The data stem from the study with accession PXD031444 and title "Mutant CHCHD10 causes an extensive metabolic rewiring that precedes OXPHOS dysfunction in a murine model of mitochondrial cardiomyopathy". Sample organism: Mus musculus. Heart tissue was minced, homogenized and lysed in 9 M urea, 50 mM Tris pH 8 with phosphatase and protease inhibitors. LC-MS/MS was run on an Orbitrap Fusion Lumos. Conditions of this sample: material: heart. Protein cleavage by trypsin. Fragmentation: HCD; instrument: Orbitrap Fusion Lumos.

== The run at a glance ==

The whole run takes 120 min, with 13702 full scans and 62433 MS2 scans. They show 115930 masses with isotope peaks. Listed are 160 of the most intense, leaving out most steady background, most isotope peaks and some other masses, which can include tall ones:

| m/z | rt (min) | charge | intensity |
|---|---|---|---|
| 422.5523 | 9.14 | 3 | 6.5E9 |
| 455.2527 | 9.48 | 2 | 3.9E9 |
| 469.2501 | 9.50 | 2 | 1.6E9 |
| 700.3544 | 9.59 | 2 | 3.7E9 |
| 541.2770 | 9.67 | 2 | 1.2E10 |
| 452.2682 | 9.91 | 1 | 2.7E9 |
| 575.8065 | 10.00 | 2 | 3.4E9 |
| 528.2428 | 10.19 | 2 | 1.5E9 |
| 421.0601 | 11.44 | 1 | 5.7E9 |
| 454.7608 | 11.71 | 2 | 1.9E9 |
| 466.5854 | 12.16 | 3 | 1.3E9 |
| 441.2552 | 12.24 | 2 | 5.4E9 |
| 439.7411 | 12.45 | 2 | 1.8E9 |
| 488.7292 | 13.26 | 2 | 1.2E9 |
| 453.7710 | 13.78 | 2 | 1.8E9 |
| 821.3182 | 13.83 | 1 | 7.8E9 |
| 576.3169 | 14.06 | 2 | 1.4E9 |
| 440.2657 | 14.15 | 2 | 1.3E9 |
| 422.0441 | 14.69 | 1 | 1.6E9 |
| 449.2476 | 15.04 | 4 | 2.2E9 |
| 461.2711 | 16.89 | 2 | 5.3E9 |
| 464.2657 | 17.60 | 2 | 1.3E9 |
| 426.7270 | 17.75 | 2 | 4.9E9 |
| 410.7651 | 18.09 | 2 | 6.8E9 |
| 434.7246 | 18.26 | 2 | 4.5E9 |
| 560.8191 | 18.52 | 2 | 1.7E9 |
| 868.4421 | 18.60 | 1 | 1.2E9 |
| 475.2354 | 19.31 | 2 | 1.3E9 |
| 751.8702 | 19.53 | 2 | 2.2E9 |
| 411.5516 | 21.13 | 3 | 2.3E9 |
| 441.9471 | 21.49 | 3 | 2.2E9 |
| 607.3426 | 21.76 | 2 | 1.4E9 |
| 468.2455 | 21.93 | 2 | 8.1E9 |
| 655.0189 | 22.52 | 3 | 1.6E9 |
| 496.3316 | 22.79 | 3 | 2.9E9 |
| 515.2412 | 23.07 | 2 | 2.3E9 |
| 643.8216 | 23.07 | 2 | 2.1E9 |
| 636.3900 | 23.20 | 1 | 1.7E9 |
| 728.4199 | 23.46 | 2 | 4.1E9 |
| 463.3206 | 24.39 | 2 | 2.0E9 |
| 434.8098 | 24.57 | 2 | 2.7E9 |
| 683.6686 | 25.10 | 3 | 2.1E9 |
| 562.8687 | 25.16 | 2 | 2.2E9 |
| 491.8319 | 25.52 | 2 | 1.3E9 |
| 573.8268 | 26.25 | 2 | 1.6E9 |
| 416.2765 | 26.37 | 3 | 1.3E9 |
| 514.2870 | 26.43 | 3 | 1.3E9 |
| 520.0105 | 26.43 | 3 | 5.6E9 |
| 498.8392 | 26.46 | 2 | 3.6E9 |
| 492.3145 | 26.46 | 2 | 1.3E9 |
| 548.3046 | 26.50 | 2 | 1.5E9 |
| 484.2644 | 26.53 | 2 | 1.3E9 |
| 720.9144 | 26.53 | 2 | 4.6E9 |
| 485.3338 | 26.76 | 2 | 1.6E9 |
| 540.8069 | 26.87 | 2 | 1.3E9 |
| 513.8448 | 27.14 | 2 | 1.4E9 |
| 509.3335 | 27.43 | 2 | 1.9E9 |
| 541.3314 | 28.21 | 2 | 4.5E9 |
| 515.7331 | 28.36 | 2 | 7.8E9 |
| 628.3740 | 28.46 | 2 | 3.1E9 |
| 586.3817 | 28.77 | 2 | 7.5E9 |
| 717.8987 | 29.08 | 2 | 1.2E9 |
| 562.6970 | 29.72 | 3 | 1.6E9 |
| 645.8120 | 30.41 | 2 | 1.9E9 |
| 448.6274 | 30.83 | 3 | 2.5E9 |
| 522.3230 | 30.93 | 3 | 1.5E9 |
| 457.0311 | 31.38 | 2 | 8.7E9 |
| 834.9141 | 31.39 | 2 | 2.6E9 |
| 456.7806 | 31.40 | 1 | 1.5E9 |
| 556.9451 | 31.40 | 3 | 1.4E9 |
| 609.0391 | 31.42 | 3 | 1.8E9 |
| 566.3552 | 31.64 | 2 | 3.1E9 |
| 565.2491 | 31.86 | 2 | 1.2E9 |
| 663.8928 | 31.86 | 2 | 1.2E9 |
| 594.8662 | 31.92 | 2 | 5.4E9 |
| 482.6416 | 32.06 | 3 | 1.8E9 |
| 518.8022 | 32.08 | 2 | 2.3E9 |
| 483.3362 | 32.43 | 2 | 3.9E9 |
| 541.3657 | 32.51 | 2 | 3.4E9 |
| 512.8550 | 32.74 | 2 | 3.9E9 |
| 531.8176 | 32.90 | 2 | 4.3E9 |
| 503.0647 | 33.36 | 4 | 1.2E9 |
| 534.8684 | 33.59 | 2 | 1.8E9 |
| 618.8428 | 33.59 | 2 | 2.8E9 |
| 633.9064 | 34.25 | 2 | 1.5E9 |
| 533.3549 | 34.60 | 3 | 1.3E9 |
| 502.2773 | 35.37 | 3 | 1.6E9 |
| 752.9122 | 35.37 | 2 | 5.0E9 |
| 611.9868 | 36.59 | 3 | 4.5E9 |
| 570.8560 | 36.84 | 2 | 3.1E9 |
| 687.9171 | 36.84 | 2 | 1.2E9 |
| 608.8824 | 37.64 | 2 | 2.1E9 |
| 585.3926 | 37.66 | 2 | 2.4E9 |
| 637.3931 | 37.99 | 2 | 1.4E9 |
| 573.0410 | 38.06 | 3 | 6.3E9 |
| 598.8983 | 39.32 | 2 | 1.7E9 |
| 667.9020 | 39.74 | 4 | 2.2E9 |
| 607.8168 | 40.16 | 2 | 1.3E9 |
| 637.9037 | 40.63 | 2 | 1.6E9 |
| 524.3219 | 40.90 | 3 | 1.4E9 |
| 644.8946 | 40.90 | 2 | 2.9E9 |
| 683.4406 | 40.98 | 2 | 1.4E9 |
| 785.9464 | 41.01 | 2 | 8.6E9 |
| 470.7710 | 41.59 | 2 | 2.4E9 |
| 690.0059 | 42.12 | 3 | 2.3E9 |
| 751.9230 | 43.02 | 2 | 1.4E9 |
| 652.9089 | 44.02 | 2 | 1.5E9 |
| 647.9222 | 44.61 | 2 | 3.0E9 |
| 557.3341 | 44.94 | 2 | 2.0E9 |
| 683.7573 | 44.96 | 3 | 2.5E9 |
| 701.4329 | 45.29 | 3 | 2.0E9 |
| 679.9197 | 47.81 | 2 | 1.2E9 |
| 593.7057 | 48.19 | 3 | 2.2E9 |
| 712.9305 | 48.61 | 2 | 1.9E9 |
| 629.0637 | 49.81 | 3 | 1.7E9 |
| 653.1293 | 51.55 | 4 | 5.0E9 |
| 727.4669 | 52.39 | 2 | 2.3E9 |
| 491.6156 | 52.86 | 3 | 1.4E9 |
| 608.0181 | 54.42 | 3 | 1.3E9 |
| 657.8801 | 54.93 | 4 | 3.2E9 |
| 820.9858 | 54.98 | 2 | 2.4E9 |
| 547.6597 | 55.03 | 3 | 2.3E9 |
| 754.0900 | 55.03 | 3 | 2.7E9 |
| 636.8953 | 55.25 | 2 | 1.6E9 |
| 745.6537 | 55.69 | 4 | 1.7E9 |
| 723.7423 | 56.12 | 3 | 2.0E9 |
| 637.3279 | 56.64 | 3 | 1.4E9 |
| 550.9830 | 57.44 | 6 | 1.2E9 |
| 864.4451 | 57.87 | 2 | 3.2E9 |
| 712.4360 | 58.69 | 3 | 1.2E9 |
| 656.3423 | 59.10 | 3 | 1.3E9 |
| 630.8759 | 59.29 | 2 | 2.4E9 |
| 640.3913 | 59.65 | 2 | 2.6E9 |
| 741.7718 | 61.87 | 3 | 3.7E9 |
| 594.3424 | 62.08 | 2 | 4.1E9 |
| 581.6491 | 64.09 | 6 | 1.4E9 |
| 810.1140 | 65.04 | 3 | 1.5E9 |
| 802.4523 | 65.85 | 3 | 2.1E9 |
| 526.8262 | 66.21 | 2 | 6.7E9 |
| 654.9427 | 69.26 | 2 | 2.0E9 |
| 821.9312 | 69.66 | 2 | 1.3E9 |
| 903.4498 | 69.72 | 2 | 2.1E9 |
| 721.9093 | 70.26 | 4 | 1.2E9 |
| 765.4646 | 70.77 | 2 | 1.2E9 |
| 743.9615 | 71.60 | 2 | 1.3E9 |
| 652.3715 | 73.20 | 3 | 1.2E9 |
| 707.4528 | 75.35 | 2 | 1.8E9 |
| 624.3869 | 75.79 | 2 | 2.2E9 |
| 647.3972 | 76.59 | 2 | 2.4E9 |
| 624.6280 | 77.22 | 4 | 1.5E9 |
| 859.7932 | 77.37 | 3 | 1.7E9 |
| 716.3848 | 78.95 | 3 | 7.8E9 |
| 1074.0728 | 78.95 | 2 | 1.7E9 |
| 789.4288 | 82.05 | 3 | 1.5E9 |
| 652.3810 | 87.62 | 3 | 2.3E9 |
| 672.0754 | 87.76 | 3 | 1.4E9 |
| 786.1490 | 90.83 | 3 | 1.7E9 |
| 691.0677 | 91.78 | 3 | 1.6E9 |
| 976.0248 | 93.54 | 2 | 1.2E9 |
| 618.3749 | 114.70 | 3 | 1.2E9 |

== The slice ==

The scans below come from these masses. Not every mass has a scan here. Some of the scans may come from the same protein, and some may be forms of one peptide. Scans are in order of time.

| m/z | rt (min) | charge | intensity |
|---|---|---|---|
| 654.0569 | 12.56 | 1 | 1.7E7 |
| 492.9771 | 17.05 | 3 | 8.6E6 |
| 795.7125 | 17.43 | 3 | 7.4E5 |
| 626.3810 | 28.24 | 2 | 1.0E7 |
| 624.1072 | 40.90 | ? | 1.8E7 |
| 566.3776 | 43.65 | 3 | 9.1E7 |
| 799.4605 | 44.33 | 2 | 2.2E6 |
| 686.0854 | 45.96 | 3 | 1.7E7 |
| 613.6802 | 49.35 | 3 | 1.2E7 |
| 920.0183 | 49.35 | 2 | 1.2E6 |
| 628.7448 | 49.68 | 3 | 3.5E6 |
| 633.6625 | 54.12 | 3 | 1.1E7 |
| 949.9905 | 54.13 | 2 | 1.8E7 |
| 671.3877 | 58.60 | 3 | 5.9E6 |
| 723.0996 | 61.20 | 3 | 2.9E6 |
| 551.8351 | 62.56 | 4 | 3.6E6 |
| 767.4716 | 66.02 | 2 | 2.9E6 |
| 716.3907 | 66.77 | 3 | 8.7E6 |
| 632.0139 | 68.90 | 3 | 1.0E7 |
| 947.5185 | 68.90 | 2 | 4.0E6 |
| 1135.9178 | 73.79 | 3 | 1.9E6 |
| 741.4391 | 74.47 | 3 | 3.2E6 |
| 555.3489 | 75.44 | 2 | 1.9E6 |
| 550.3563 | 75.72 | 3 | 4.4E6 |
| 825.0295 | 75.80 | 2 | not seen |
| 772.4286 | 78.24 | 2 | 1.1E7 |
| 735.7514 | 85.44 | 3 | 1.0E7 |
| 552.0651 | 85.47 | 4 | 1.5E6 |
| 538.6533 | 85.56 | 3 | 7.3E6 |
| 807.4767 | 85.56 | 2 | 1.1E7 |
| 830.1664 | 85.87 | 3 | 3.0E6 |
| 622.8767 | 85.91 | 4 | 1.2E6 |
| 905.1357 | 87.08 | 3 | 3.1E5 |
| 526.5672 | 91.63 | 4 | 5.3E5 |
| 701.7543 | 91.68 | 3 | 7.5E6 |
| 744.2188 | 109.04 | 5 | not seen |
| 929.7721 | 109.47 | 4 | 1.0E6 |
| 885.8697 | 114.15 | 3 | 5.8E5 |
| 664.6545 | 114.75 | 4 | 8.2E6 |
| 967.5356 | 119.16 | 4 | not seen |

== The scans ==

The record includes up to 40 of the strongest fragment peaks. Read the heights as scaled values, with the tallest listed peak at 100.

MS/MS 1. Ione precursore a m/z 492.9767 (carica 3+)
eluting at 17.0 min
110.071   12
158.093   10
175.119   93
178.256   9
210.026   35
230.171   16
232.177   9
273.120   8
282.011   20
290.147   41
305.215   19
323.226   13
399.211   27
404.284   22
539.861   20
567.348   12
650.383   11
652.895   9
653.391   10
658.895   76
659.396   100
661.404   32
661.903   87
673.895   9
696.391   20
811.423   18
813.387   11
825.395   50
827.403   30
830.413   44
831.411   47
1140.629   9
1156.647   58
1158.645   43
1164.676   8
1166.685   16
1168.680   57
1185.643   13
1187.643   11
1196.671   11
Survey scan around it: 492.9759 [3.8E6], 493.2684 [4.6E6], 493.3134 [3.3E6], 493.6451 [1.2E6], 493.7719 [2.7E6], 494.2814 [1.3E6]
Ions assigned:
y1 175.119
y3 399.211
b4++ 539.861
y1-NH3 158.093
immonium H 110.071
tag ion 305.215
Peptide call: [TMTpro]-LK[TMTpro]VEHSR
Probability: 0.90

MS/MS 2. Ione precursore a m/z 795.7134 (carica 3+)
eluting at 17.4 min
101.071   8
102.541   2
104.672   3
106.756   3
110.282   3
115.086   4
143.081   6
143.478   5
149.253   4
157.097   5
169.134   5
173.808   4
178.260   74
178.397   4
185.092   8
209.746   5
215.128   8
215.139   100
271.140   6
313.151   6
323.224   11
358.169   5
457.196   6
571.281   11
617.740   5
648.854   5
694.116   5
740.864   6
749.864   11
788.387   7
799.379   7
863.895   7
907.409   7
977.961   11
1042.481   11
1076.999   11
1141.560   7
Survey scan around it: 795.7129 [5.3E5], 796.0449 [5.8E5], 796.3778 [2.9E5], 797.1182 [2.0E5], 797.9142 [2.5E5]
Ions assigned:
y2 215.139
b12++ 749.864
b16++ 977.961
b17++ 1042.481
b12-H2O++ 740.864
b18-H2O++ 1076.999
int QSP 313.151
int PTEE 457.196
immonium Q 101.071
Peptide call: [TMTpro]-AAQSPQQHSSGDPTEEESPV
Probability: 0.60

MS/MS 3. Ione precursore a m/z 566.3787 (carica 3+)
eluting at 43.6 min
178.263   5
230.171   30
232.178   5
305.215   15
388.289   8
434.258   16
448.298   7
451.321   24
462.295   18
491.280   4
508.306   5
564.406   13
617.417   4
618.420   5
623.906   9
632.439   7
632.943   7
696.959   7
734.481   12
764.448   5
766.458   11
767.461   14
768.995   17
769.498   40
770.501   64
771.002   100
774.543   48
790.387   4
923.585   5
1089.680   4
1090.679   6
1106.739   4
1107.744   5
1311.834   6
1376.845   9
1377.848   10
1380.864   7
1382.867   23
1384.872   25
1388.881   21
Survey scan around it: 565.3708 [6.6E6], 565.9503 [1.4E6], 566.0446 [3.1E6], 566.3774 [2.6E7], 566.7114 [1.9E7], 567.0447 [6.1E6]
Ions assigned:
y1 451.321
y2 564.406
y4 774.543
y6++ 632.439
b1 434.258
b2 491.280
b3 923.585
b3++ 462.295
b6++ 623.906
tag ion 305.215
y6++ isotope 632.943
Peptide call: [TMTpro]-EGK[TMTpro]PLLK[TMTpro]
Probability: 0.95

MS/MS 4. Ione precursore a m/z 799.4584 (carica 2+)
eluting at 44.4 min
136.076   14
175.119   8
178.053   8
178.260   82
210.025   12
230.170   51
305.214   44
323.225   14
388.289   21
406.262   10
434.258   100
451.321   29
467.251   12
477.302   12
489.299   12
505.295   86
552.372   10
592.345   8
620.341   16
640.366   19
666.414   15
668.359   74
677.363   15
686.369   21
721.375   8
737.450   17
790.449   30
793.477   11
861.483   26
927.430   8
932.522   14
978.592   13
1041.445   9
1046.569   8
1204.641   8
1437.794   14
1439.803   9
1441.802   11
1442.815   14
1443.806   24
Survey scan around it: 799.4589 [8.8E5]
Ions assigned:
y1 451.321
y2 552.372
y3 666.414
y4 737.450
y7 978.592
b2 489.299
b3 620.341
b4 677.363
b5 790.449
b6 861.483
b7 932.522
b8 1046.569
a3 592.345
tag ion 305.214
Peptide call: [TMTpro]-PSMGLAANTK[TMTpro]
Probability: 0.90

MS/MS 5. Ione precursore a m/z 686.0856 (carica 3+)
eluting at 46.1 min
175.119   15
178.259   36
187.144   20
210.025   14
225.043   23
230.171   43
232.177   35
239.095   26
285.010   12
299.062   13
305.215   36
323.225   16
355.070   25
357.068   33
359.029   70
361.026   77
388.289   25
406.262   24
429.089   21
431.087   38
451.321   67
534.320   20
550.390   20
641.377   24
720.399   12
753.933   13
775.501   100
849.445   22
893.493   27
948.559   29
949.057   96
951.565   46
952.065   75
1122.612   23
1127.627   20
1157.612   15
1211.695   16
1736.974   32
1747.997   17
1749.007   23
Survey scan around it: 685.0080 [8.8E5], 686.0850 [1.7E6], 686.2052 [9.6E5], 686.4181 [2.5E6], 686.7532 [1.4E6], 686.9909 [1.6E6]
Ions assigned:
y1 451.321
y2 550.390
y4 775.501
b1 406.262
b2 534.320
b3 720.399
b4 849.445
b5++ 641.377
b7++ 753.933
tag ion 305.215
Peptide call: [TMTpro]-TQWEK[TMTpro]PQVK[TMTpro]
Probability: 0.99

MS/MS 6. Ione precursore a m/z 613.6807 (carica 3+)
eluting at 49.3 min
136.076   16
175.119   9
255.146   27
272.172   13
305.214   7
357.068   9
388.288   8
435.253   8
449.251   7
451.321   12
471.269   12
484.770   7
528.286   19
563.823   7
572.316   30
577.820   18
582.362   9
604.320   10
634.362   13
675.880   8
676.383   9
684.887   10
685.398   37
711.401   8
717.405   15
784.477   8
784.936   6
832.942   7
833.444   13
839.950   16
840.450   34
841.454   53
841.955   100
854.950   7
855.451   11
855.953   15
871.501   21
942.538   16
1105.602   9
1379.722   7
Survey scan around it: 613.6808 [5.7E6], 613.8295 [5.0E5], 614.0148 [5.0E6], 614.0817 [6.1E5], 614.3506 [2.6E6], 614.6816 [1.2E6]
Ions assigned:
y1 175.119
y2 272.172
y4 471.269
y5 572.316
y6 685.398
y7 784.477
y8 871.501
y9 942.538
y10 1105.602
b4++ 449.251
b5++ 484.770
b6++ 528.286
b7++ 577.820
b8++ 634.362
b9++ 684.887
y2-NH3 255.146
b2-NH3 604.320
b3-NH3 717.405
b9-H2O++ 675.880
b10-H2O++ 711.401
immonium Y 136.076
tag ion 305.214
b9-H2O++ isotope 676.383
Peptide call: [TMTpro]-RC[Carbamidomethyl]LYASVLTAQPR
Probability: 0.99

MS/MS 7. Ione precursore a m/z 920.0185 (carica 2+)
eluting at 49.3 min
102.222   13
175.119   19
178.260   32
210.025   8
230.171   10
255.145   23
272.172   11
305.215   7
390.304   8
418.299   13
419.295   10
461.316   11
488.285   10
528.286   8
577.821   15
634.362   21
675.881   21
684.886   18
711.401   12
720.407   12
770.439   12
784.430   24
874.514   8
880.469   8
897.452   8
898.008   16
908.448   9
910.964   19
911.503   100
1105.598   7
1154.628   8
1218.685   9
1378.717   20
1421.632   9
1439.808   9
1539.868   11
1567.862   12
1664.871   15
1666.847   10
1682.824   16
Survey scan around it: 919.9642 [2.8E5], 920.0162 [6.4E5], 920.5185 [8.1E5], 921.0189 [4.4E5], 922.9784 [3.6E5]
The same neutral mass as scan 6, at another charge and at about the same time. Recurring here: scan 6's b6++, b7++, b8++, b9++, y1, y2 and y10.
Ions assigned:
y1 175.119
y2 272.172
y10 1105.598
y11 1218.685
y12 1378.717
b1 461.316
b6++ 528.286
b7 1154.628
b7++ 577.821
b8++ 634.362
b9++ 684.886
b10 1439.808
b10++ 720.407
b11 1567.862
b11++ 784.430
y2-NH3 255.145
b4-NH3 880.469
b9-H2O++ 675.881
b10-H2O++ 711.401
a11 1539.868
prec-NH3++ 911.503
tag ion 305.215
Peptide call: [TMTpro]-RC[Carbamidomethyl]LYASVLTAQPR
Probability: 0.99

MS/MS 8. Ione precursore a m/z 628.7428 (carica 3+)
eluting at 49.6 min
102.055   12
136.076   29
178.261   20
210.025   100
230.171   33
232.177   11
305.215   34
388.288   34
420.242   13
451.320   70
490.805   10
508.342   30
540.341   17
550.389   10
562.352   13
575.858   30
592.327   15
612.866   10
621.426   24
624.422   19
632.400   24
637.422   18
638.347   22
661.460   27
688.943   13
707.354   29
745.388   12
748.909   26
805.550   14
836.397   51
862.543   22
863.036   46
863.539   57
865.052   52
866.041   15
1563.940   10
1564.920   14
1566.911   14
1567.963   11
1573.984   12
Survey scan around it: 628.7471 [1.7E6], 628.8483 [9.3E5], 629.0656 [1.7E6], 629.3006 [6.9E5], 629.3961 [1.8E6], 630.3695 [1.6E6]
Ions assigned:
y1 451.320
y2 508.342
y3 621.426
y5 805.550
b3++ 490.805
b4++ 540.341
b5++ 575.858
b6++ 632.400
b7++ 688.943
immonium E 102.055
tag ion 305.215
Peptide call: [TMTpro]-ENK[TMTpro]VAIIGK[TMTpro]
Probability: 0.99

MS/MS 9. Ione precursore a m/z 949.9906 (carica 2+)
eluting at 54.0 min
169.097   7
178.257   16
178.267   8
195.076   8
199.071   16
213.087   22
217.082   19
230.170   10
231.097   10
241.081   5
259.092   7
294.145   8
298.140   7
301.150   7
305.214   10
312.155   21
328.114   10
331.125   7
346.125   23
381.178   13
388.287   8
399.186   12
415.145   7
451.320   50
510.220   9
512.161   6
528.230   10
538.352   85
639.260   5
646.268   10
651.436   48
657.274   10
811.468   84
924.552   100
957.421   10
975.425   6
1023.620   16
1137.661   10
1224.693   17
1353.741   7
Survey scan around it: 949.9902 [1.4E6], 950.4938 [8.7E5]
Ions assigned:
y1 451.320
y2 538.352
y3 651.436
y4 811.468
y5 924.552
y6 1023.620
y7 1137.661
y8 1224.693
y9 1353.741
b2 231.097
b9 975.425
b2-H2O 213.087
b3-H2O 312.155
b4-H2O 399.186
b5-H2O 528.230
b6-H2O 657.274
b9-H2O 957.421
int SE-H2O 199.071
int SE 217.082
int EE-H2O 241.081
int EE 259.092
int SNV 301.150
int SEE-H2O 328.114
int ESN 331.125
int SEE 346.125
tag ion 305.214
Peptide call: ETVSEESNVLC[Carbamidomethyl]LSK[TMTpro]
Probability: 0.99

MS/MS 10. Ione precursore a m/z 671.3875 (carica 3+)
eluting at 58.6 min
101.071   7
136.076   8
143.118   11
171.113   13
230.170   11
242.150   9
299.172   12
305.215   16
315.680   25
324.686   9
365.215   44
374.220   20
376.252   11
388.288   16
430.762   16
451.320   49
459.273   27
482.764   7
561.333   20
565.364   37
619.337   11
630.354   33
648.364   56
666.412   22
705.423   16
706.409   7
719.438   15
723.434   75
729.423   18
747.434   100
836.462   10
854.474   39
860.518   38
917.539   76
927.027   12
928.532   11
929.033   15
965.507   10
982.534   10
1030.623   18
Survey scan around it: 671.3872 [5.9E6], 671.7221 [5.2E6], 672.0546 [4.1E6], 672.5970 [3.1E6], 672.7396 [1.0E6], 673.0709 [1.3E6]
Ions assigned:
y1 451.320
y2 565.364
y3 666.412
y4 723.434
y5 854.474
y6 982.534
b1 376.252
b3 561.333
b4 648.364
b5 747.434
b6 860.518
b7 917.539
b8 1030.623
y4-H2O 705.423
y4-NH3 706.409
y5-H2O 836.462
y6-NH3 965.507
y6-H2O++ 482.764
b4-H2O 630.354
b5-H2O 729.423
a5 719.438
int IG-CO 143.118
int IG 171.113
int LQ 242.150
int GLQ 299.172
immonium Q 101.071
tag ion 305.215
Peptide call: [TMTpro]-AGQSVIGLQMGTNK[TMTpro]
Probability: 0.99

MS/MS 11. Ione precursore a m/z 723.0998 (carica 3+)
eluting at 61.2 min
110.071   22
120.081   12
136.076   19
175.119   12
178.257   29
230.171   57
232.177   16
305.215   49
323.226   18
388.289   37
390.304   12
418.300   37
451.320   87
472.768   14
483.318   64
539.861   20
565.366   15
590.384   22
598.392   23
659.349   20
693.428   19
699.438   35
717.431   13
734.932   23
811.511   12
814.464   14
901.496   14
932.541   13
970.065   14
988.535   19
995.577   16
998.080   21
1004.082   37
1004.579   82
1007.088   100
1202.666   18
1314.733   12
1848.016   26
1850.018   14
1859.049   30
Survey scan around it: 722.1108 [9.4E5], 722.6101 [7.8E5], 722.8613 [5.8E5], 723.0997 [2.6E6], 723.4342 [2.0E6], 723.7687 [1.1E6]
Ions assigned:
y1 451.320
y2 598.392
y3 699.438
y4 814.464
y5 901.496
y6 988.535
y8 1202.666
y9++ 659.349
b1 418.300
b3++ 483.318
b4++ 539.861
b5++ 590.384
b8++ 734.932
a1 390.304
prec-NH3+++ 717.431
immonium F 120.081
tag ion 305.215
Peptide call: [TMTpro]-LK[TMTpro]DLTSSDTFK[TMTpro]
Probability: 0.99

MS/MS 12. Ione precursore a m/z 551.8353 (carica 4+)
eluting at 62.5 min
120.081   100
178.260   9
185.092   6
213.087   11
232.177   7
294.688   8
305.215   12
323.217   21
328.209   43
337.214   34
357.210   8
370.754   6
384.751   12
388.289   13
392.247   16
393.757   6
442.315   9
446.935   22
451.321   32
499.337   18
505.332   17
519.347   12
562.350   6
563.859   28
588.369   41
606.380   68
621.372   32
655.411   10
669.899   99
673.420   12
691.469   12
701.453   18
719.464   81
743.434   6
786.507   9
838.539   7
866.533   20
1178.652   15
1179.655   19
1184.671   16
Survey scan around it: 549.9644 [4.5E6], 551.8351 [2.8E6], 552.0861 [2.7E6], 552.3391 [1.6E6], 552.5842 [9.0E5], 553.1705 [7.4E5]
Ions assigned:
y1 451.321
y2++ 442.315
y3++ 499.337
y4++ 563.859
y5++ 621.372
y6++ 669.899
y6+++ 446.935
y7++ 743.434
b1 392.247
b2 505.332
b3 606.380
b4 719.464
b5 866.533
b3-H2O 588.369
b4-H2O 701.453
a4 691.469
a5 838.539
int PD-CO 185.092
int PD 213.087
immonium F 120.081
tag ion 305.215
Peptide call: [TMTpro]-SITLFPDENK[TMTpro]K[TMTpro]
Probability: 0.99

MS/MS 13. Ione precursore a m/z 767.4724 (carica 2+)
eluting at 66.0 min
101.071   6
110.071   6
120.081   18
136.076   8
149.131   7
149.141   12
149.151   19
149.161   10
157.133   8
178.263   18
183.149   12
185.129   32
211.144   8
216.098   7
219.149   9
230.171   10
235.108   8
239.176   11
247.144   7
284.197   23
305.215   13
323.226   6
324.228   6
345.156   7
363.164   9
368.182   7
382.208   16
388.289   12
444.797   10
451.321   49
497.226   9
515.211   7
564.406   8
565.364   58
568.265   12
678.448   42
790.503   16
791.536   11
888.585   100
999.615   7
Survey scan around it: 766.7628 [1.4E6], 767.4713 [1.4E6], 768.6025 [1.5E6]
Ions assigned:
y1 451.321
y2 565.364
y3 678.448
y4 791.536
y5 888.585
y5++ 444.797
b2 185.129
b3 284.197
y6-NH3 999.615
a2 157.133
int PI-CO 183.149
int PI 211.144
int SQ 216.098
int VF-CO 219.149
int FS 235.108
int VF 247.144
int PII 324.228
immonium Q 101.071
immonium F 120.081
tag ion 305.215
Peptide call: LAVFSQPIINK[TMTpro]
Probability: 0.99

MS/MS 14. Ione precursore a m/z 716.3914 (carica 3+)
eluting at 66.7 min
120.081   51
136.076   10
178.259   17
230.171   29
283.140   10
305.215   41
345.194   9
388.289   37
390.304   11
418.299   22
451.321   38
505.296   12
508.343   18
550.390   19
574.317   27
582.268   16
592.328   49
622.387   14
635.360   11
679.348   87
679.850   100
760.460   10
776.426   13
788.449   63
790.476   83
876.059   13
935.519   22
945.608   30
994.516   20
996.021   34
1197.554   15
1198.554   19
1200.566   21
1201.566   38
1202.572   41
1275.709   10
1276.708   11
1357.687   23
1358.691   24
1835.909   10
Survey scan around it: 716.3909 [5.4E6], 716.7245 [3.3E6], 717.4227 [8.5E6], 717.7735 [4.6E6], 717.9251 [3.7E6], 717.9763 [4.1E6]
Ions assigned:
y1 451.321
y2 508.343
y3 622.387
y5 790.476
b1 418.299
b4 776.426
b8 1357.687
b8++ 679.348
a1 390.304
int PAN 283.140
int DRYF 582.268
immonium F 120.081
immonium Y 136.076
tag ion 305.215
b8++ isotope 679.850
b8 isotope 1358.691
Peptide call: [TMTpro]-LWGDRYFDPANGK[TMTpro]
Probability: 0.99

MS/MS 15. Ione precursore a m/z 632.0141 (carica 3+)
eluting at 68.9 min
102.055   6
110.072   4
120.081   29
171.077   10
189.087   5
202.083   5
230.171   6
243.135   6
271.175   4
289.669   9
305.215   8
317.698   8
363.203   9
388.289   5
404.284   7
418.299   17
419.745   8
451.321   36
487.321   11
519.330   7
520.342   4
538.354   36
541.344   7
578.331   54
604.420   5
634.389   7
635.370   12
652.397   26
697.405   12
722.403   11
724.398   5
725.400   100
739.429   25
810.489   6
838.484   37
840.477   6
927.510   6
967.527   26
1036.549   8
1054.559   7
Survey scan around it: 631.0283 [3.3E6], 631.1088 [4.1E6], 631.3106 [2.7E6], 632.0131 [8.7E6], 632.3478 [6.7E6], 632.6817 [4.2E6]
Ions assigned:
y1 451.321
y2 538.354
y3 652.397
y4 739.429
y5 840.477
y6 927.510
b1 418.299
b2 578.331
b3 725.400
b4 838.484
b5 967.527
b6 1054.559
y2-H2O 520.342
y3-H2O 634.389
y3-NH3 635.370
y3-H2O++ 317.698
y4-NH3 722.403
b6-H2O 1036.549
a3 697.405
a4 810.489
int ST-H2O 171.077
int ST 189.087
int SN 202.083
int LE 243.135
immonium E 102.055
immonium F 120.081
tag ion 305.215
Peptide call: [TMTpro]-LC[Carbamidomethyl]FLESTSNSK[TMTpro]
Probability: 0.99

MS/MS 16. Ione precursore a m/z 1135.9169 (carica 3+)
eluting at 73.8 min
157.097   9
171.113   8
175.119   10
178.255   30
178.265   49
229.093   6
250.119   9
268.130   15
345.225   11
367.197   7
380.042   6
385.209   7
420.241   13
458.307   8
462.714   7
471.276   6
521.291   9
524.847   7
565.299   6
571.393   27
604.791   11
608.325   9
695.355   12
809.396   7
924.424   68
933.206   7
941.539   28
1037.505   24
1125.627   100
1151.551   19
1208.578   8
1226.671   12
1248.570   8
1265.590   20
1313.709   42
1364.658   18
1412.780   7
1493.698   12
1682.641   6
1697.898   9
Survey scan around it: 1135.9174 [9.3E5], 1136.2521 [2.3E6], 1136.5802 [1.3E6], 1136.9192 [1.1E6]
Ions assigned: none made
Peptide call: unknown

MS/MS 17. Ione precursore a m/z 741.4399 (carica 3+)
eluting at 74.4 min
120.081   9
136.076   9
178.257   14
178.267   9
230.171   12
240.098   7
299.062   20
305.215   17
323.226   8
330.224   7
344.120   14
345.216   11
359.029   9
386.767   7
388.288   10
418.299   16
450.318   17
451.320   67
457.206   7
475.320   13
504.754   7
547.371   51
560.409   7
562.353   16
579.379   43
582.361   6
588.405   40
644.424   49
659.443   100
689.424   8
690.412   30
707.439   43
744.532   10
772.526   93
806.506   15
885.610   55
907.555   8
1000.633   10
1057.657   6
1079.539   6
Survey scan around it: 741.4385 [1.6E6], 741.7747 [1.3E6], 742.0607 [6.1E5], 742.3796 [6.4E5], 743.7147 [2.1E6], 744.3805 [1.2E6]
Ions assigned:
y1 451.320
y2 579.379
y3 707.439
y4 806.506
y5 907.555
b1 418.299
b2 475.320
b3 588.405
b4 659.443
b5 772.526
b6 885.610
b7 1000.633
b8 1057.657
y2-NH3 562.353
y3-H2O 689.424
y3-NH3 690.412
a3 560.409
a5 744.532
int N[Deamidated]GGN 344.120
tag ion 305.215
Peptide call: [TMTpro]-LGIAILN[Deamidated]GGNSTVQQK[TMTpro]
Probability: 0.98

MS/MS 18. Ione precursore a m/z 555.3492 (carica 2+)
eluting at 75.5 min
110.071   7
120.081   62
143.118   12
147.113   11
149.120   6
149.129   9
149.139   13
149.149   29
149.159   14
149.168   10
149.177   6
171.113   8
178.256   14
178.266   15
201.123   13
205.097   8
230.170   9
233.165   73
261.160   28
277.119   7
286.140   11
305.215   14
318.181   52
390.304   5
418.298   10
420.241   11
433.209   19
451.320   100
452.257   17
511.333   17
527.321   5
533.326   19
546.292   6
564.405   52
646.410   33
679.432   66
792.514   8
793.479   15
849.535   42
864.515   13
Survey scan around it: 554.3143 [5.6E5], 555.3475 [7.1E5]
Ions assigned:
y1 451.320
y2 564.405
y3 679.432
y4 792.514
y5 849.535
b2 261.160
b3 318.181
b5 546.292
a2 233.165
int GL-CO 143.118
int GL 171.113
int FG 205.097
int GLD 286.140
int FGLD 433.209
immonium F 120.081
tag ion 305.215
Peptide call: IFGLDLK[TMTpro]
Probability: 0.95

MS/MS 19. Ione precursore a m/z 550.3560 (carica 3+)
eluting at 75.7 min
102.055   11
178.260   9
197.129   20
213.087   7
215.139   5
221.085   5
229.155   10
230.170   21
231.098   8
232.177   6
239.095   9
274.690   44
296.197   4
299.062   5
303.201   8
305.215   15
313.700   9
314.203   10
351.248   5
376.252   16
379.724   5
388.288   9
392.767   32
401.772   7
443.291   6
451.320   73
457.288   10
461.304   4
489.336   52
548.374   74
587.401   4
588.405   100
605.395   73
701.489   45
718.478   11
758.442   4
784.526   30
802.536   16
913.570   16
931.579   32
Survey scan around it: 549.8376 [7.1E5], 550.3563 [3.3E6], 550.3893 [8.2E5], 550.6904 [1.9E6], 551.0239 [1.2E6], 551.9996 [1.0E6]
Ions assigned:
y1 451.320
y2 548.374
y2++ 274.690
y3 605.395
y3++ 303.201
y4 718.478
b1 376.252
b2 489.336
b3 588.405
b4 701.489
b5 802.536
b6 931.579
b5-H2O 784.526
b6-H2O 913.570
int LT-H2O 197.129
int TE-H2O 213.087
int LT 215.139
int TE 231.098
immonium E 102.055
tag ion 305.215
Peptide call: [TMTpro]-ALVLTEIGPK[TMTpro]
Probability: 0.99

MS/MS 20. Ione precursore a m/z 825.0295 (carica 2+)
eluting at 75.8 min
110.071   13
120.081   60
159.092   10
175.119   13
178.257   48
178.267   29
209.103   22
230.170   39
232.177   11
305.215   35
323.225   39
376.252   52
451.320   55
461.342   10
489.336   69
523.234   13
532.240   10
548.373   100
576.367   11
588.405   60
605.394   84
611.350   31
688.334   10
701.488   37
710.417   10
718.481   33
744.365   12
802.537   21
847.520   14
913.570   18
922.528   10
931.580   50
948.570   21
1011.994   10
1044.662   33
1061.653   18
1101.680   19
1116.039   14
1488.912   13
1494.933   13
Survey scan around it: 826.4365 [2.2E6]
The same neutral mass as scan 19, in a different charge state and at about the same time. Recurring here: that scan's b3, b4, b5, b6, y1, y2, y3 and y4.
Ions assigned:
y1 451.320
y2 548.373
y3 605.394
y4 718.481
y5 847.520
y6 948.570
y7 1061.653
b1 376.252
b2 489.336
b3 588.405
b4 701.488
b5 802.537
b6 931.580
b7 1044.662
b8 1101.680
b6-H2O 913.570
a2 461.342
tag ion 305.215
Peptide call: [TMTpro]-ALVLTEIGPK[TMTpro]
Probability: 0.99

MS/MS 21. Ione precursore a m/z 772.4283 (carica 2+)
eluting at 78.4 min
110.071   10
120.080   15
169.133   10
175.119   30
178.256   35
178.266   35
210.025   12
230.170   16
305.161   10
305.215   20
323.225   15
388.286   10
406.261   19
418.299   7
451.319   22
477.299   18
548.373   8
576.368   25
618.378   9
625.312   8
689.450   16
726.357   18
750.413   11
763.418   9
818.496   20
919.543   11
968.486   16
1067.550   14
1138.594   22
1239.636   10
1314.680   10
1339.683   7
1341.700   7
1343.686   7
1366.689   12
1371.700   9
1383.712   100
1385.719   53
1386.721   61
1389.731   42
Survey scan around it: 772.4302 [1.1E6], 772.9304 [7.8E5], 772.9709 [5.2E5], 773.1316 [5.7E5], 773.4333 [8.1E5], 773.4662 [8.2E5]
Ions assigned:
y1 175.119
y5 625.312
y6 726.357
y8 968.486
y9 1067.550
y10 1138.594
b1 406.261
b2 477.299
b3 576.368
b4 689.450
b5 818.496
b6 919.543
y2-NH3 305.161
a3 548.373
prec-H2O++ 763.418
immonium F 120.080
tag ion 305.215
Peptide call: [TMTpro]-TAVLETMTAFR
Probability: 0.99

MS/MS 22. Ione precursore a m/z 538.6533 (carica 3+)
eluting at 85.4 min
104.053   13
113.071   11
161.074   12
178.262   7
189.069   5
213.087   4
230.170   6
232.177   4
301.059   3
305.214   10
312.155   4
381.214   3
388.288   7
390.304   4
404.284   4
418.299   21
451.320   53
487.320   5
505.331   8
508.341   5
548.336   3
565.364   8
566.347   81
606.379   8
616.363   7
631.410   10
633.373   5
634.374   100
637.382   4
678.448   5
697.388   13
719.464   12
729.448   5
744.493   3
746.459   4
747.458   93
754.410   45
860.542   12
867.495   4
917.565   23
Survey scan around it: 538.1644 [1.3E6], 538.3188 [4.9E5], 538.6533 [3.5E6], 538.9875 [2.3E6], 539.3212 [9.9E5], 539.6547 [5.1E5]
Ions assigned:
y1 451.320
y2 566.347
y3 697.388
y4 754.410
y5 867.495
b1 418.299
b2 505.331
b3 634.374
b4 747.458
b5 860.542
b6 917.565
y2-H2O 548.336
b2-H2O 487.320
b3-H2O 616.363
b4-H2O 729.448
a1 390.304
a3 606.379
a4 719.464
int GM-CO 161.074
int GM 189.069
immonium M 104.053
tag ion 305.214
Peptide call: [TMTpro]-ISELLGMDK[TMTpro]
Probability: 0.99

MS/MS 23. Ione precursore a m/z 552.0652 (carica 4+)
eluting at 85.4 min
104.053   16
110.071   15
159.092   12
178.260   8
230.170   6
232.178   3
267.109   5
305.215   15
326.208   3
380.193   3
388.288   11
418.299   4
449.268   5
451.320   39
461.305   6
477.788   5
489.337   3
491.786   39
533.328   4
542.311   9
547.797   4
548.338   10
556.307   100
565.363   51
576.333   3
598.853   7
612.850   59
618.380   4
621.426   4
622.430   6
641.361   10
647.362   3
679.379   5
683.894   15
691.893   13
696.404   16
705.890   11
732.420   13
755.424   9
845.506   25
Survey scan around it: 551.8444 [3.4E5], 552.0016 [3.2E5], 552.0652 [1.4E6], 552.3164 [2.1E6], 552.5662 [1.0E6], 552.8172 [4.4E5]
Ions assigned:
y1 451.320
y2 565.363
y3 696.404
b1 418.299
b2 489.337
b3 618.380
b4 732.420
b5 845.506
b6++ 491.786
b7++ 556.307
b8++ 612.850
b9++ 705.890
b10++ 755.424
y2-NH3 548.338
y3-NH3 679.379
int HE 267.109
int IHE 380.193
immonium M 104.053
immonium H 110.071
immonium W 159.092
tag ion 305.215
Peptide call: [TMTpro]-LAENIHELWVMNK[TMTpro]
Probability: 0.99

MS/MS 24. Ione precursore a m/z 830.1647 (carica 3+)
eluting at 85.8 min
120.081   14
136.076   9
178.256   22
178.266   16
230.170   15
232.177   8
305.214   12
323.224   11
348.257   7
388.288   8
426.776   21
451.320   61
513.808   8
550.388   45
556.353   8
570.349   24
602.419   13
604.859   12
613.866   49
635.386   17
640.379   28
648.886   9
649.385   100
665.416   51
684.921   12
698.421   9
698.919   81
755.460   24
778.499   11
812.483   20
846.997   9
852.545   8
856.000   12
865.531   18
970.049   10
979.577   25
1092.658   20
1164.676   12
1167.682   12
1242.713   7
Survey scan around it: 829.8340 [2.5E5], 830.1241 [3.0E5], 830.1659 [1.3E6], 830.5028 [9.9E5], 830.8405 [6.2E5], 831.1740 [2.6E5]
Ions assigned:
y1 451.320
y2 550.388
y3 665.416
y4 778.499
y5 865.531
y6 979.577
y7 1092.658
b2 852.545
b2++ 426.776
b4++ 513.808
b5++ 570.349
b6++ 613.866
b7++ 649.385
b8++ 698.919
b9++ 755.460
b10++ 812.483
b11++ 856.000
b13++ 970.049
b6-H2O++ 604.859
b7-H2O++ 640.379
b11-H2O++ 846.997
tag ion 305.214
Peptide call: [TMTpro]-K[TMTpro]DSSLSAVLNSIDVK[TMTpro]
Probability: 0.99

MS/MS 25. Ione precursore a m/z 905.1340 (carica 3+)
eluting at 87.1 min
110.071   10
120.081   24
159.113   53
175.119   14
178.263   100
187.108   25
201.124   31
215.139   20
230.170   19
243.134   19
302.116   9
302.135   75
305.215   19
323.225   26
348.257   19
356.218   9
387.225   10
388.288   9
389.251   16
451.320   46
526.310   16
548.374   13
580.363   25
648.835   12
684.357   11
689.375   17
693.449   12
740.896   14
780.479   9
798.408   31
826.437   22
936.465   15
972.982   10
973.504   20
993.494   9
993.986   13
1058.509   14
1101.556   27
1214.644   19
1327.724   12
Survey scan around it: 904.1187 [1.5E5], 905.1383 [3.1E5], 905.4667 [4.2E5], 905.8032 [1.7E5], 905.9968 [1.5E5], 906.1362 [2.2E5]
Ions assigned:
y1 175.119
y3 389.251
y4 526.310
y5 689.375
y6 826.437
y7 973.504
y8 1101.556
y9 1214.644
y10 1327.724
b2 187.108
b3 302.135
a2 159.113
int ILE 356.218
immonium H 110.071
immonium F 120.081
Peptide call: SVDILELTEQEELLQFHYHTLR
Probability: 0.99

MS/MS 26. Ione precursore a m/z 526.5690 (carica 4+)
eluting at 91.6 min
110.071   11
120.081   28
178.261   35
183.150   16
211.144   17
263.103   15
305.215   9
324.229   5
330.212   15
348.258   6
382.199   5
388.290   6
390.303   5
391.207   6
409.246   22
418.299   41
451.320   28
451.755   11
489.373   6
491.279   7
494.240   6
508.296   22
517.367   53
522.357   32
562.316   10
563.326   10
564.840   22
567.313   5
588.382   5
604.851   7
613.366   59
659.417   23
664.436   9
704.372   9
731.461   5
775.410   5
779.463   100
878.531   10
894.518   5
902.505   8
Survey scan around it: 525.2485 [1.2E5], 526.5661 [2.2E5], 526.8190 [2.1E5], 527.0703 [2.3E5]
Ions assigned:
y1 451.320
y2 522.357
y3 659.417
y3++ 330.212
y5 902.505
y5++ 451.755
y6++ 508.296
y7++ 564.840
y8++ 613.366
y8+++ 409.246
b1 418.299
b2 517.367
b3 664.436
b4 779.463
b5 878.531
y8-NH3++ 604.851
a1 390.303
a2 489.373
int PL-CO 183.150
int PL 211.144
int FD 263.103
int PLL 324.229
int LNEH 494.240
int PLLNE 567.313
int PLLNEH 704.372
immonium H 110.071
immonium F 120.081
tag ion 305.215
Peptide call: [TMTpro]-LVFDVPLLNEHAK[TMTpro]
Probability: 0.99

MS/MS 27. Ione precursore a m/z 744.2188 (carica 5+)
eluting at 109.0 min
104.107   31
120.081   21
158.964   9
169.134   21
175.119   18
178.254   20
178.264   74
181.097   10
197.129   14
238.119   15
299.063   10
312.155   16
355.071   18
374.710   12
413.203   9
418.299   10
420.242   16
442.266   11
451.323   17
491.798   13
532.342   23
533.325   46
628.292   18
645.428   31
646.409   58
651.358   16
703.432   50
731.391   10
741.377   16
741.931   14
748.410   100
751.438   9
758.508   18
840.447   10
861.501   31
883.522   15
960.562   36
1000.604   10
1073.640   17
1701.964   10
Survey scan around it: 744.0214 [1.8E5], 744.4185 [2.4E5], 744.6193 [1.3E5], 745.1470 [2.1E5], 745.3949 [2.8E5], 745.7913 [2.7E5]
Ions assigned:
y1 175.119
y5 651.358
y6 748.410
y6++ 374.710
y7 861.501
y8 960.562
y9 1073.640
b1 420.242
b2 533.325
b3 646.409
b4 703.432
b7 1000.604
y6-NH3 731.391
b6-H2O 883.522
int PV-CO 169.134
int PV 197.129
int PVD 312.155
int PVDT 413.203
int PVDTSQ 628.292
immonium F 120.081
Peptide call: [TMTpro]-DLLGPTVSLTQAAFTPVPVDTSQIVLPPHLER selected as M+1
Probability: 0.80
Could also be: [TMTpro]-DLLGPTVSLTQ[Deamidated]AAFTPVPVDTSQIVLPPHLER [0.05]
Either deamidation, or the instrument picked a heavier isotope.

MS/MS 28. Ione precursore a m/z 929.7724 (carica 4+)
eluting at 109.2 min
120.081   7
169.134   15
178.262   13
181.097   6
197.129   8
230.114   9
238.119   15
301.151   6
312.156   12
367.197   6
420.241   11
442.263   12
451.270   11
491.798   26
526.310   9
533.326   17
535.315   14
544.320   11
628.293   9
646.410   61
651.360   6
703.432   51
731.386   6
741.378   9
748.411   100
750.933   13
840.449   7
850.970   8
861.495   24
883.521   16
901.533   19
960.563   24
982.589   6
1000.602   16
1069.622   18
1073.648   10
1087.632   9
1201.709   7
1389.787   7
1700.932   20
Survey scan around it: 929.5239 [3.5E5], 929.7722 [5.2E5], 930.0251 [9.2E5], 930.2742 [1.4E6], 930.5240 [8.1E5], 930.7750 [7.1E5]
Ions assigned:
y5 651.360
y6 748.411
y7 861.495
y8 960.563
y9 1073.648
y10 1201.709
y12 1389.787
y15 1700.932
y15++ 850.970
b1 420.241
b2 533.326
b3 646.410
b4 703.432
b6 901.533
b7 1000.602
b8 1087.632
y6-NH3 731.386
b6-H2O 883.521
b7-H2O 982.589
b8-H2O 1069.622
int PV-CO 169.134
int PV 197.129
int TQ 230.114
int TQA 301.151
int PVD 312.156
int PVDTSQ 628.293
immonium F 120.081
Peptide call: [TMTpro]-DLLGPTVSLTQAAFTPVPVDTSQIVLPPHLER
Probability: 0.90

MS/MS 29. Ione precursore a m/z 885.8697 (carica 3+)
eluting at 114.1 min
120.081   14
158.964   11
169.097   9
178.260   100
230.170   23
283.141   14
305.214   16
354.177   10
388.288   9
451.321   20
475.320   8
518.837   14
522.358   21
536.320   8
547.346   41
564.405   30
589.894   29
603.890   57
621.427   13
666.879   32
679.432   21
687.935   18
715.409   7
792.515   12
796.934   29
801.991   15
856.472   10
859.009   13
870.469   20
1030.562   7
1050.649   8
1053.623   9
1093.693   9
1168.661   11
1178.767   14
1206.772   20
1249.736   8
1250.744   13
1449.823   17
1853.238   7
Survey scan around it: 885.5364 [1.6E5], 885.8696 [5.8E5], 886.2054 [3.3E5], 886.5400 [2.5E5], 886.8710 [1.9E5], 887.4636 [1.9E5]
Ions assigned:
y2 564.405
y3 679.432
y4 792.515
y6 1053.623
y7 1168.661
y10 1449.823
b2 475.320
b4++ 518.837
b5 1093.693
b5++ 547.346
b6 1206.772
b6++ 603.890
b8++ 687.935
b10++ 801.991
b11++ 859.009
int PA 169.097
immonium F 120.081
tag ion 305.214
Peptide call: [TMTpro]-GLK[TMTpro]EGIPALDNFLDK[TMTpro]L
Probability: 0.99

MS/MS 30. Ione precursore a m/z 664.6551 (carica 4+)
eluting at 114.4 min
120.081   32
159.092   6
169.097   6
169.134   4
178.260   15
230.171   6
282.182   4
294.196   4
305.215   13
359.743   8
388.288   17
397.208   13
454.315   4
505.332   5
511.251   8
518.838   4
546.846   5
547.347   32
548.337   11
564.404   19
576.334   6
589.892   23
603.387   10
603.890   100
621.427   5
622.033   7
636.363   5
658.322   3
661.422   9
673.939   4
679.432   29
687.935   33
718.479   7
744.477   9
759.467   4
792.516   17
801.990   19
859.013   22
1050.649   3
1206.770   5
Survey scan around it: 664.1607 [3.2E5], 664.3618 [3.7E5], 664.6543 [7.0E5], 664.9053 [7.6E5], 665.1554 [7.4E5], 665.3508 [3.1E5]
Same neutral mass as scan 29, at another charge and at about the same time. The peaks in common include scan 29's b6, b6++, b8++, b10++, b11++, y2, y3 and y4.
Ions assigned:
y2 564.404
y3 679.432
y4 792.516
b3++ 454.315
b4++ 518.838
b5++ 547.347
b6 1206.770
b6++ 603.890
b8++ 687.935
b9++ 744.477
b10++ 801.990
b11++ 859.013
y3-H2O 661.422
int PA 169.097
int IPA 282.182
int EGIP 397.208
int PALDN 511.251
int DK[TMTpro] 548.337
int PALDNF 658.322
immonium F 120.081
tag ion 305.215
Peptide call: [TMTpro]-GLK[TMTpro]EGIPALDNFLDK[TMTpro]L
Probability: 0.99

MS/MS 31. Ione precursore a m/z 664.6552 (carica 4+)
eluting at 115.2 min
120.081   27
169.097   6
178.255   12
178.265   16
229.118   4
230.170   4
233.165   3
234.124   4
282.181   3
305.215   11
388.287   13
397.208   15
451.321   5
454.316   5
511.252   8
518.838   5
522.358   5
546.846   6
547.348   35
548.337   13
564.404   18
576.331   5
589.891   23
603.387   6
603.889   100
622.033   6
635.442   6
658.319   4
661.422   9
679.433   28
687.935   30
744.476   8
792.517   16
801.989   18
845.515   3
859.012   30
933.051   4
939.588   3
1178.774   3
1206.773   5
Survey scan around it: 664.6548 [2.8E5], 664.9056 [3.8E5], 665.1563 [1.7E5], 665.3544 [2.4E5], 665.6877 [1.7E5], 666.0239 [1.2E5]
Same precursor as scan 30. Shared peaks include that scan's b6++, b8++, b9++, b10++, b11++, y2, y3 and y4.
Ions assigned:
y2 564.404
y3 679.433
y4 792.517
y5 939.588
b3++ 454.316
b4++ 518.838
b5++ 547.348
b6 1206.773
b6++ 603.889
b8++ 687.935
b9++ 744.476
b10++ 801.989
b11++ 859.012
y3-H2O 661.422
a6 1178.774
int PA 169.097
int LD 229.118
int IPA 282.181
int EGIP 397.208
int PALDN 511.252
int DK[TMTpro] 548.337
int PALDNF 658.319
immonium F 120.081
tag ion 305.215
Peptide call: [TMTpro]-GLK[TMTpro]EGIPALDNFLDK[TMTpro]L
Probability: 0.99

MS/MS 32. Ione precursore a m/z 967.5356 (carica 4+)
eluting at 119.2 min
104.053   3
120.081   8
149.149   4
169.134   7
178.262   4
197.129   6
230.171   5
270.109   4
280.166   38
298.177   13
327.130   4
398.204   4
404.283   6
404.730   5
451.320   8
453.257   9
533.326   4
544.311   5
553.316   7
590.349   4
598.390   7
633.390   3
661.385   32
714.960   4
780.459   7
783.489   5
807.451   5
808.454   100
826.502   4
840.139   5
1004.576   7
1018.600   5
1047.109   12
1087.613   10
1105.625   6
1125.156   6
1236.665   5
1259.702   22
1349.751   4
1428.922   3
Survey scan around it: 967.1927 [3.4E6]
Ions assigned:
y1 451.320
y2 598.390
y4 826.502
y7 1428.922
y7++ 714.960
y8++ 783.489
y12++ 1018.600
y13++ 1047.109
y15++ 1125.156
y18++ 1259.702
y18+++ 840.139
b1 404.283
b2 533.326
b3 590.349
b4 661.385
b5 808.454
b7 1004.576
b8 1105.625
b9 1236.665
b10 1349.751
b8-H2O 1087.613
a4 633.390
a5 780.459
int PV-CO 169.134
int PV 197.129
int PGD 270.109
int PVT-H2O 280.166
int PVT 298.177
int PGDG 327.130
immonium M 104.053
immonium F 120.081
Peptide call: [TMTpro]-VEGAFPVTMLPGDGVGPELMHAVK[TMTpro]EVFK[TMTpro]
Probability: 0.90

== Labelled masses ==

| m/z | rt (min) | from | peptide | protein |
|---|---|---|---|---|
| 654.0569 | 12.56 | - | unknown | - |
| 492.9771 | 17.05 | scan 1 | [TMTpro]-LK[TMTpro]VEHSR | Ryr2 |
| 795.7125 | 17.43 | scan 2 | [TMTpro]-AAQSPQQHSSGDPTEEESPV (uncertain) | Slc16a1, if the peptide is right |
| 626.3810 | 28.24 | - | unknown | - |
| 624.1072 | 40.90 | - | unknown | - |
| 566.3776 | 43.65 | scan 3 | [TMTpro]-EGK[TMTpro]PLLK[TMTpro] | Eef2 |
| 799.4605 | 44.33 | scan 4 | [TMTpro]-PSMGLAANTK[TMTpro] | Slc16a1 |
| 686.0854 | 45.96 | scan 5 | [TMTpro]-TQWEK[TMTpro]PQVK[TMTpro] | Ryr2 (or a close relative) |
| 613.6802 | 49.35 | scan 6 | [TMTpro]-RC[Carbamidomethyl]LYASVLTAQPR | Eef2 |
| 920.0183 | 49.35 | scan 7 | [TMTpro]-RC[Carbamidomethyl]LYASVLTAQPR | Eef2 |
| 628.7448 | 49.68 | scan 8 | [TMTpro]-ENK[TMTpro]VAIIGK[TMTpro] | Idh3b |
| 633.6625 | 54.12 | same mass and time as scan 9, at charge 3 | ETVSEESNVLC[Carbamidomethyl]LSK[TMTpro] | Eef2 |
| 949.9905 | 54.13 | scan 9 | ETVSEESNVLC[Carbamidomethyl]LSK[TMTpro] | Eef2 |
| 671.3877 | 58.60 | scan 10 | [TMTpro]-AGQSVIGLQMGTNK[TMTpro] | Cnn3 |
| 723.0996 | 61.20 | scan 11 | [TMTpro]-LK[TMTpro]DLTSSDTFK[TMTpro] | Ryr2 (or a close relative) |
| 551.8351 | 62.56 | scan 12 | [TMTpro]-SITLFPDENK[TMTpro]K[TMTpro] | Ryr2 |
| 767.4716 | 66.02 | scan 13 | LAVFSQPIINK[TMTpro] | Ryr2 |
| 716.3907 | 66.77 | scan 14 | [TMTpro]-LWGDRYFDPANGK[TMTpro] | Eef2 |
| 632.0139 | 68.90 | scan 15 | [TMTpro]-LC[Carbamidomethyl]FLESTSNSK[TMTpro] | Ryr2 |
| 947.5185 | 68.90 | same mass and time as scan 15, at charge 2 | [TMTpro]-LC[Carbamidomethyl]FLESTSNSK[TMTpro] | Ryr2 |
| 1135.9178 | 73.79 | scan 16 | unknown | - |
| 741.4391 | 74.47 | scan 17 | [TMTpro]-LGIAILN[Deamidated]GGNSTVQQK[TMTpro] | Ryr2 |
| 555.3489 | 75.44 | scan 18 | IFGLDLK[TMTpro] | Ryr2 (or a close relative) |
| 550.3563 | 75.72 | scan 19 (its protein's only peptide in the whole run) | [TMTpro]-ALVLTEIGPK[TMTpro] | Impa2 (rests on one peptide) |
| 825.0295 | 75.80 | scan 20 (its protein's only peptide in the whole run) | [TMTpro]-ALVLTEIGPK[TMTpro] | Impa2 (rests on one peptide) |
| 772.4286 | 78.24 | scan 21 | [TMTpro]-TAVLETMTAFR | Alad |
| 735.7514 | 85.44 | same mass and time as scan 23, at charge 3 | [TMTpro]-LAENIHELWVMNK[TMTpro] | Ryr2 |
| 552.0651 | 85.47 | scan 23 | [TMTpro]-LAENIHELWVMNK[TMTpro] | Ryr2 |
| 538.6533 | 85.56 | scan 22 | [TMTpro]-ISELLGMDK[TMTpro] | Ryr2 |
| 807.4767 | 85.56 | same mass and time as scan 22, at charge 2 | [TMTpro]-ISELLGMDK[TMTpro] | Ryr2 |
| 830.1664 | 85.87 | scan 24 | [TMTpro]-K[TMTpro]DSSLSAVLNSIDVK[TMTpro] | Ryr2 |
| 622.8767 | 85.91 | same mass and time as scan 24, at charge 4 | [TMTpro]-K[TMTpro]DSSLSAVLNSIDVK[TMTpro] | Ryr2 |
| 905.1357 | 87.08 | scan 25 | SVDILELTEQEELLQFHYHTLR | Ryr2 |
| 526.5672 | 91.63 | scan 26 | [TMTpro]-LVFDVPLLNEHAK[TMTpro] | Ryr2 |
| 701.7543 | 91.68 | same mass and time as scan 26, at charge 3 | [TMTpro]-LVFDVPLLNEHAK[TMTpro] | Ryr2 |
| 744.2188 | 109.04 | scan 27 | [TMTpro]-DLLGPTVSLTQAAFTPVPVDTSQIVLPPHLER selected as M+1 (uncertain) | Ryr2 |
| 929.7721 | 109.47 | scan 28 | [TMTpro]-DLLGPTVSLTQAAFTPVPVDTSQIVLPPHLER | Ryr2 |
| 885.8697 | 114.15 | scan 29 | [TMTpro]-GLK[TMTpro]EGIPALDNFLDK[TMTpro]L | Eef2 |
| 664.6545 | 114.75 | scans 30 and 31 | [TMTpro]-GLK[TMTpro]EGIPALDNFLDK[TMTpro]L | Eef2 |
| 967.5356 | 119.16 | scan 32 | [TMTpro]-VEGAFPVTMLPGDGVGPELMHAVK[TMTpro]EVFK[TMTpro] | Idh3b |

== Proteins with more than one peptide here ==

- Scans 1, 5, 11, 12, 13, 15, 17, 18, 22, 23, 24, 25, 26, 27 and 28: 14 peptides of Ryanodine receptor 2 (Ryr2, E9Q401). These scans cover residues 46-56, 832-838, 849-880, 885-897, 1639-1660, 1736-1746, 2591-2603, 3298-3308, 3760-3775, 4022-4032, 4157-4165, 4378-4384, 4665-4673 and 4689-4703 of its 4966 residues. 3 of the peptides could also come from a close relative.
- Scans 3, 6, 7, 9, 14, 29, 30 and 31: 5 peptides of Elongation factor 2 (Eef2, P58252). These scans cover residues 260-272, 331-337, 581-594, 727-739 and 843-858 of its 858 residues.
- Scans 8 and 32: 2 peptides of Isocitrate dehydrogenase [NAD] subunit, mitochondrial (Idh3b, Q91VA7). These scans cover residues 44-71 and 105-113 of its 384 residues.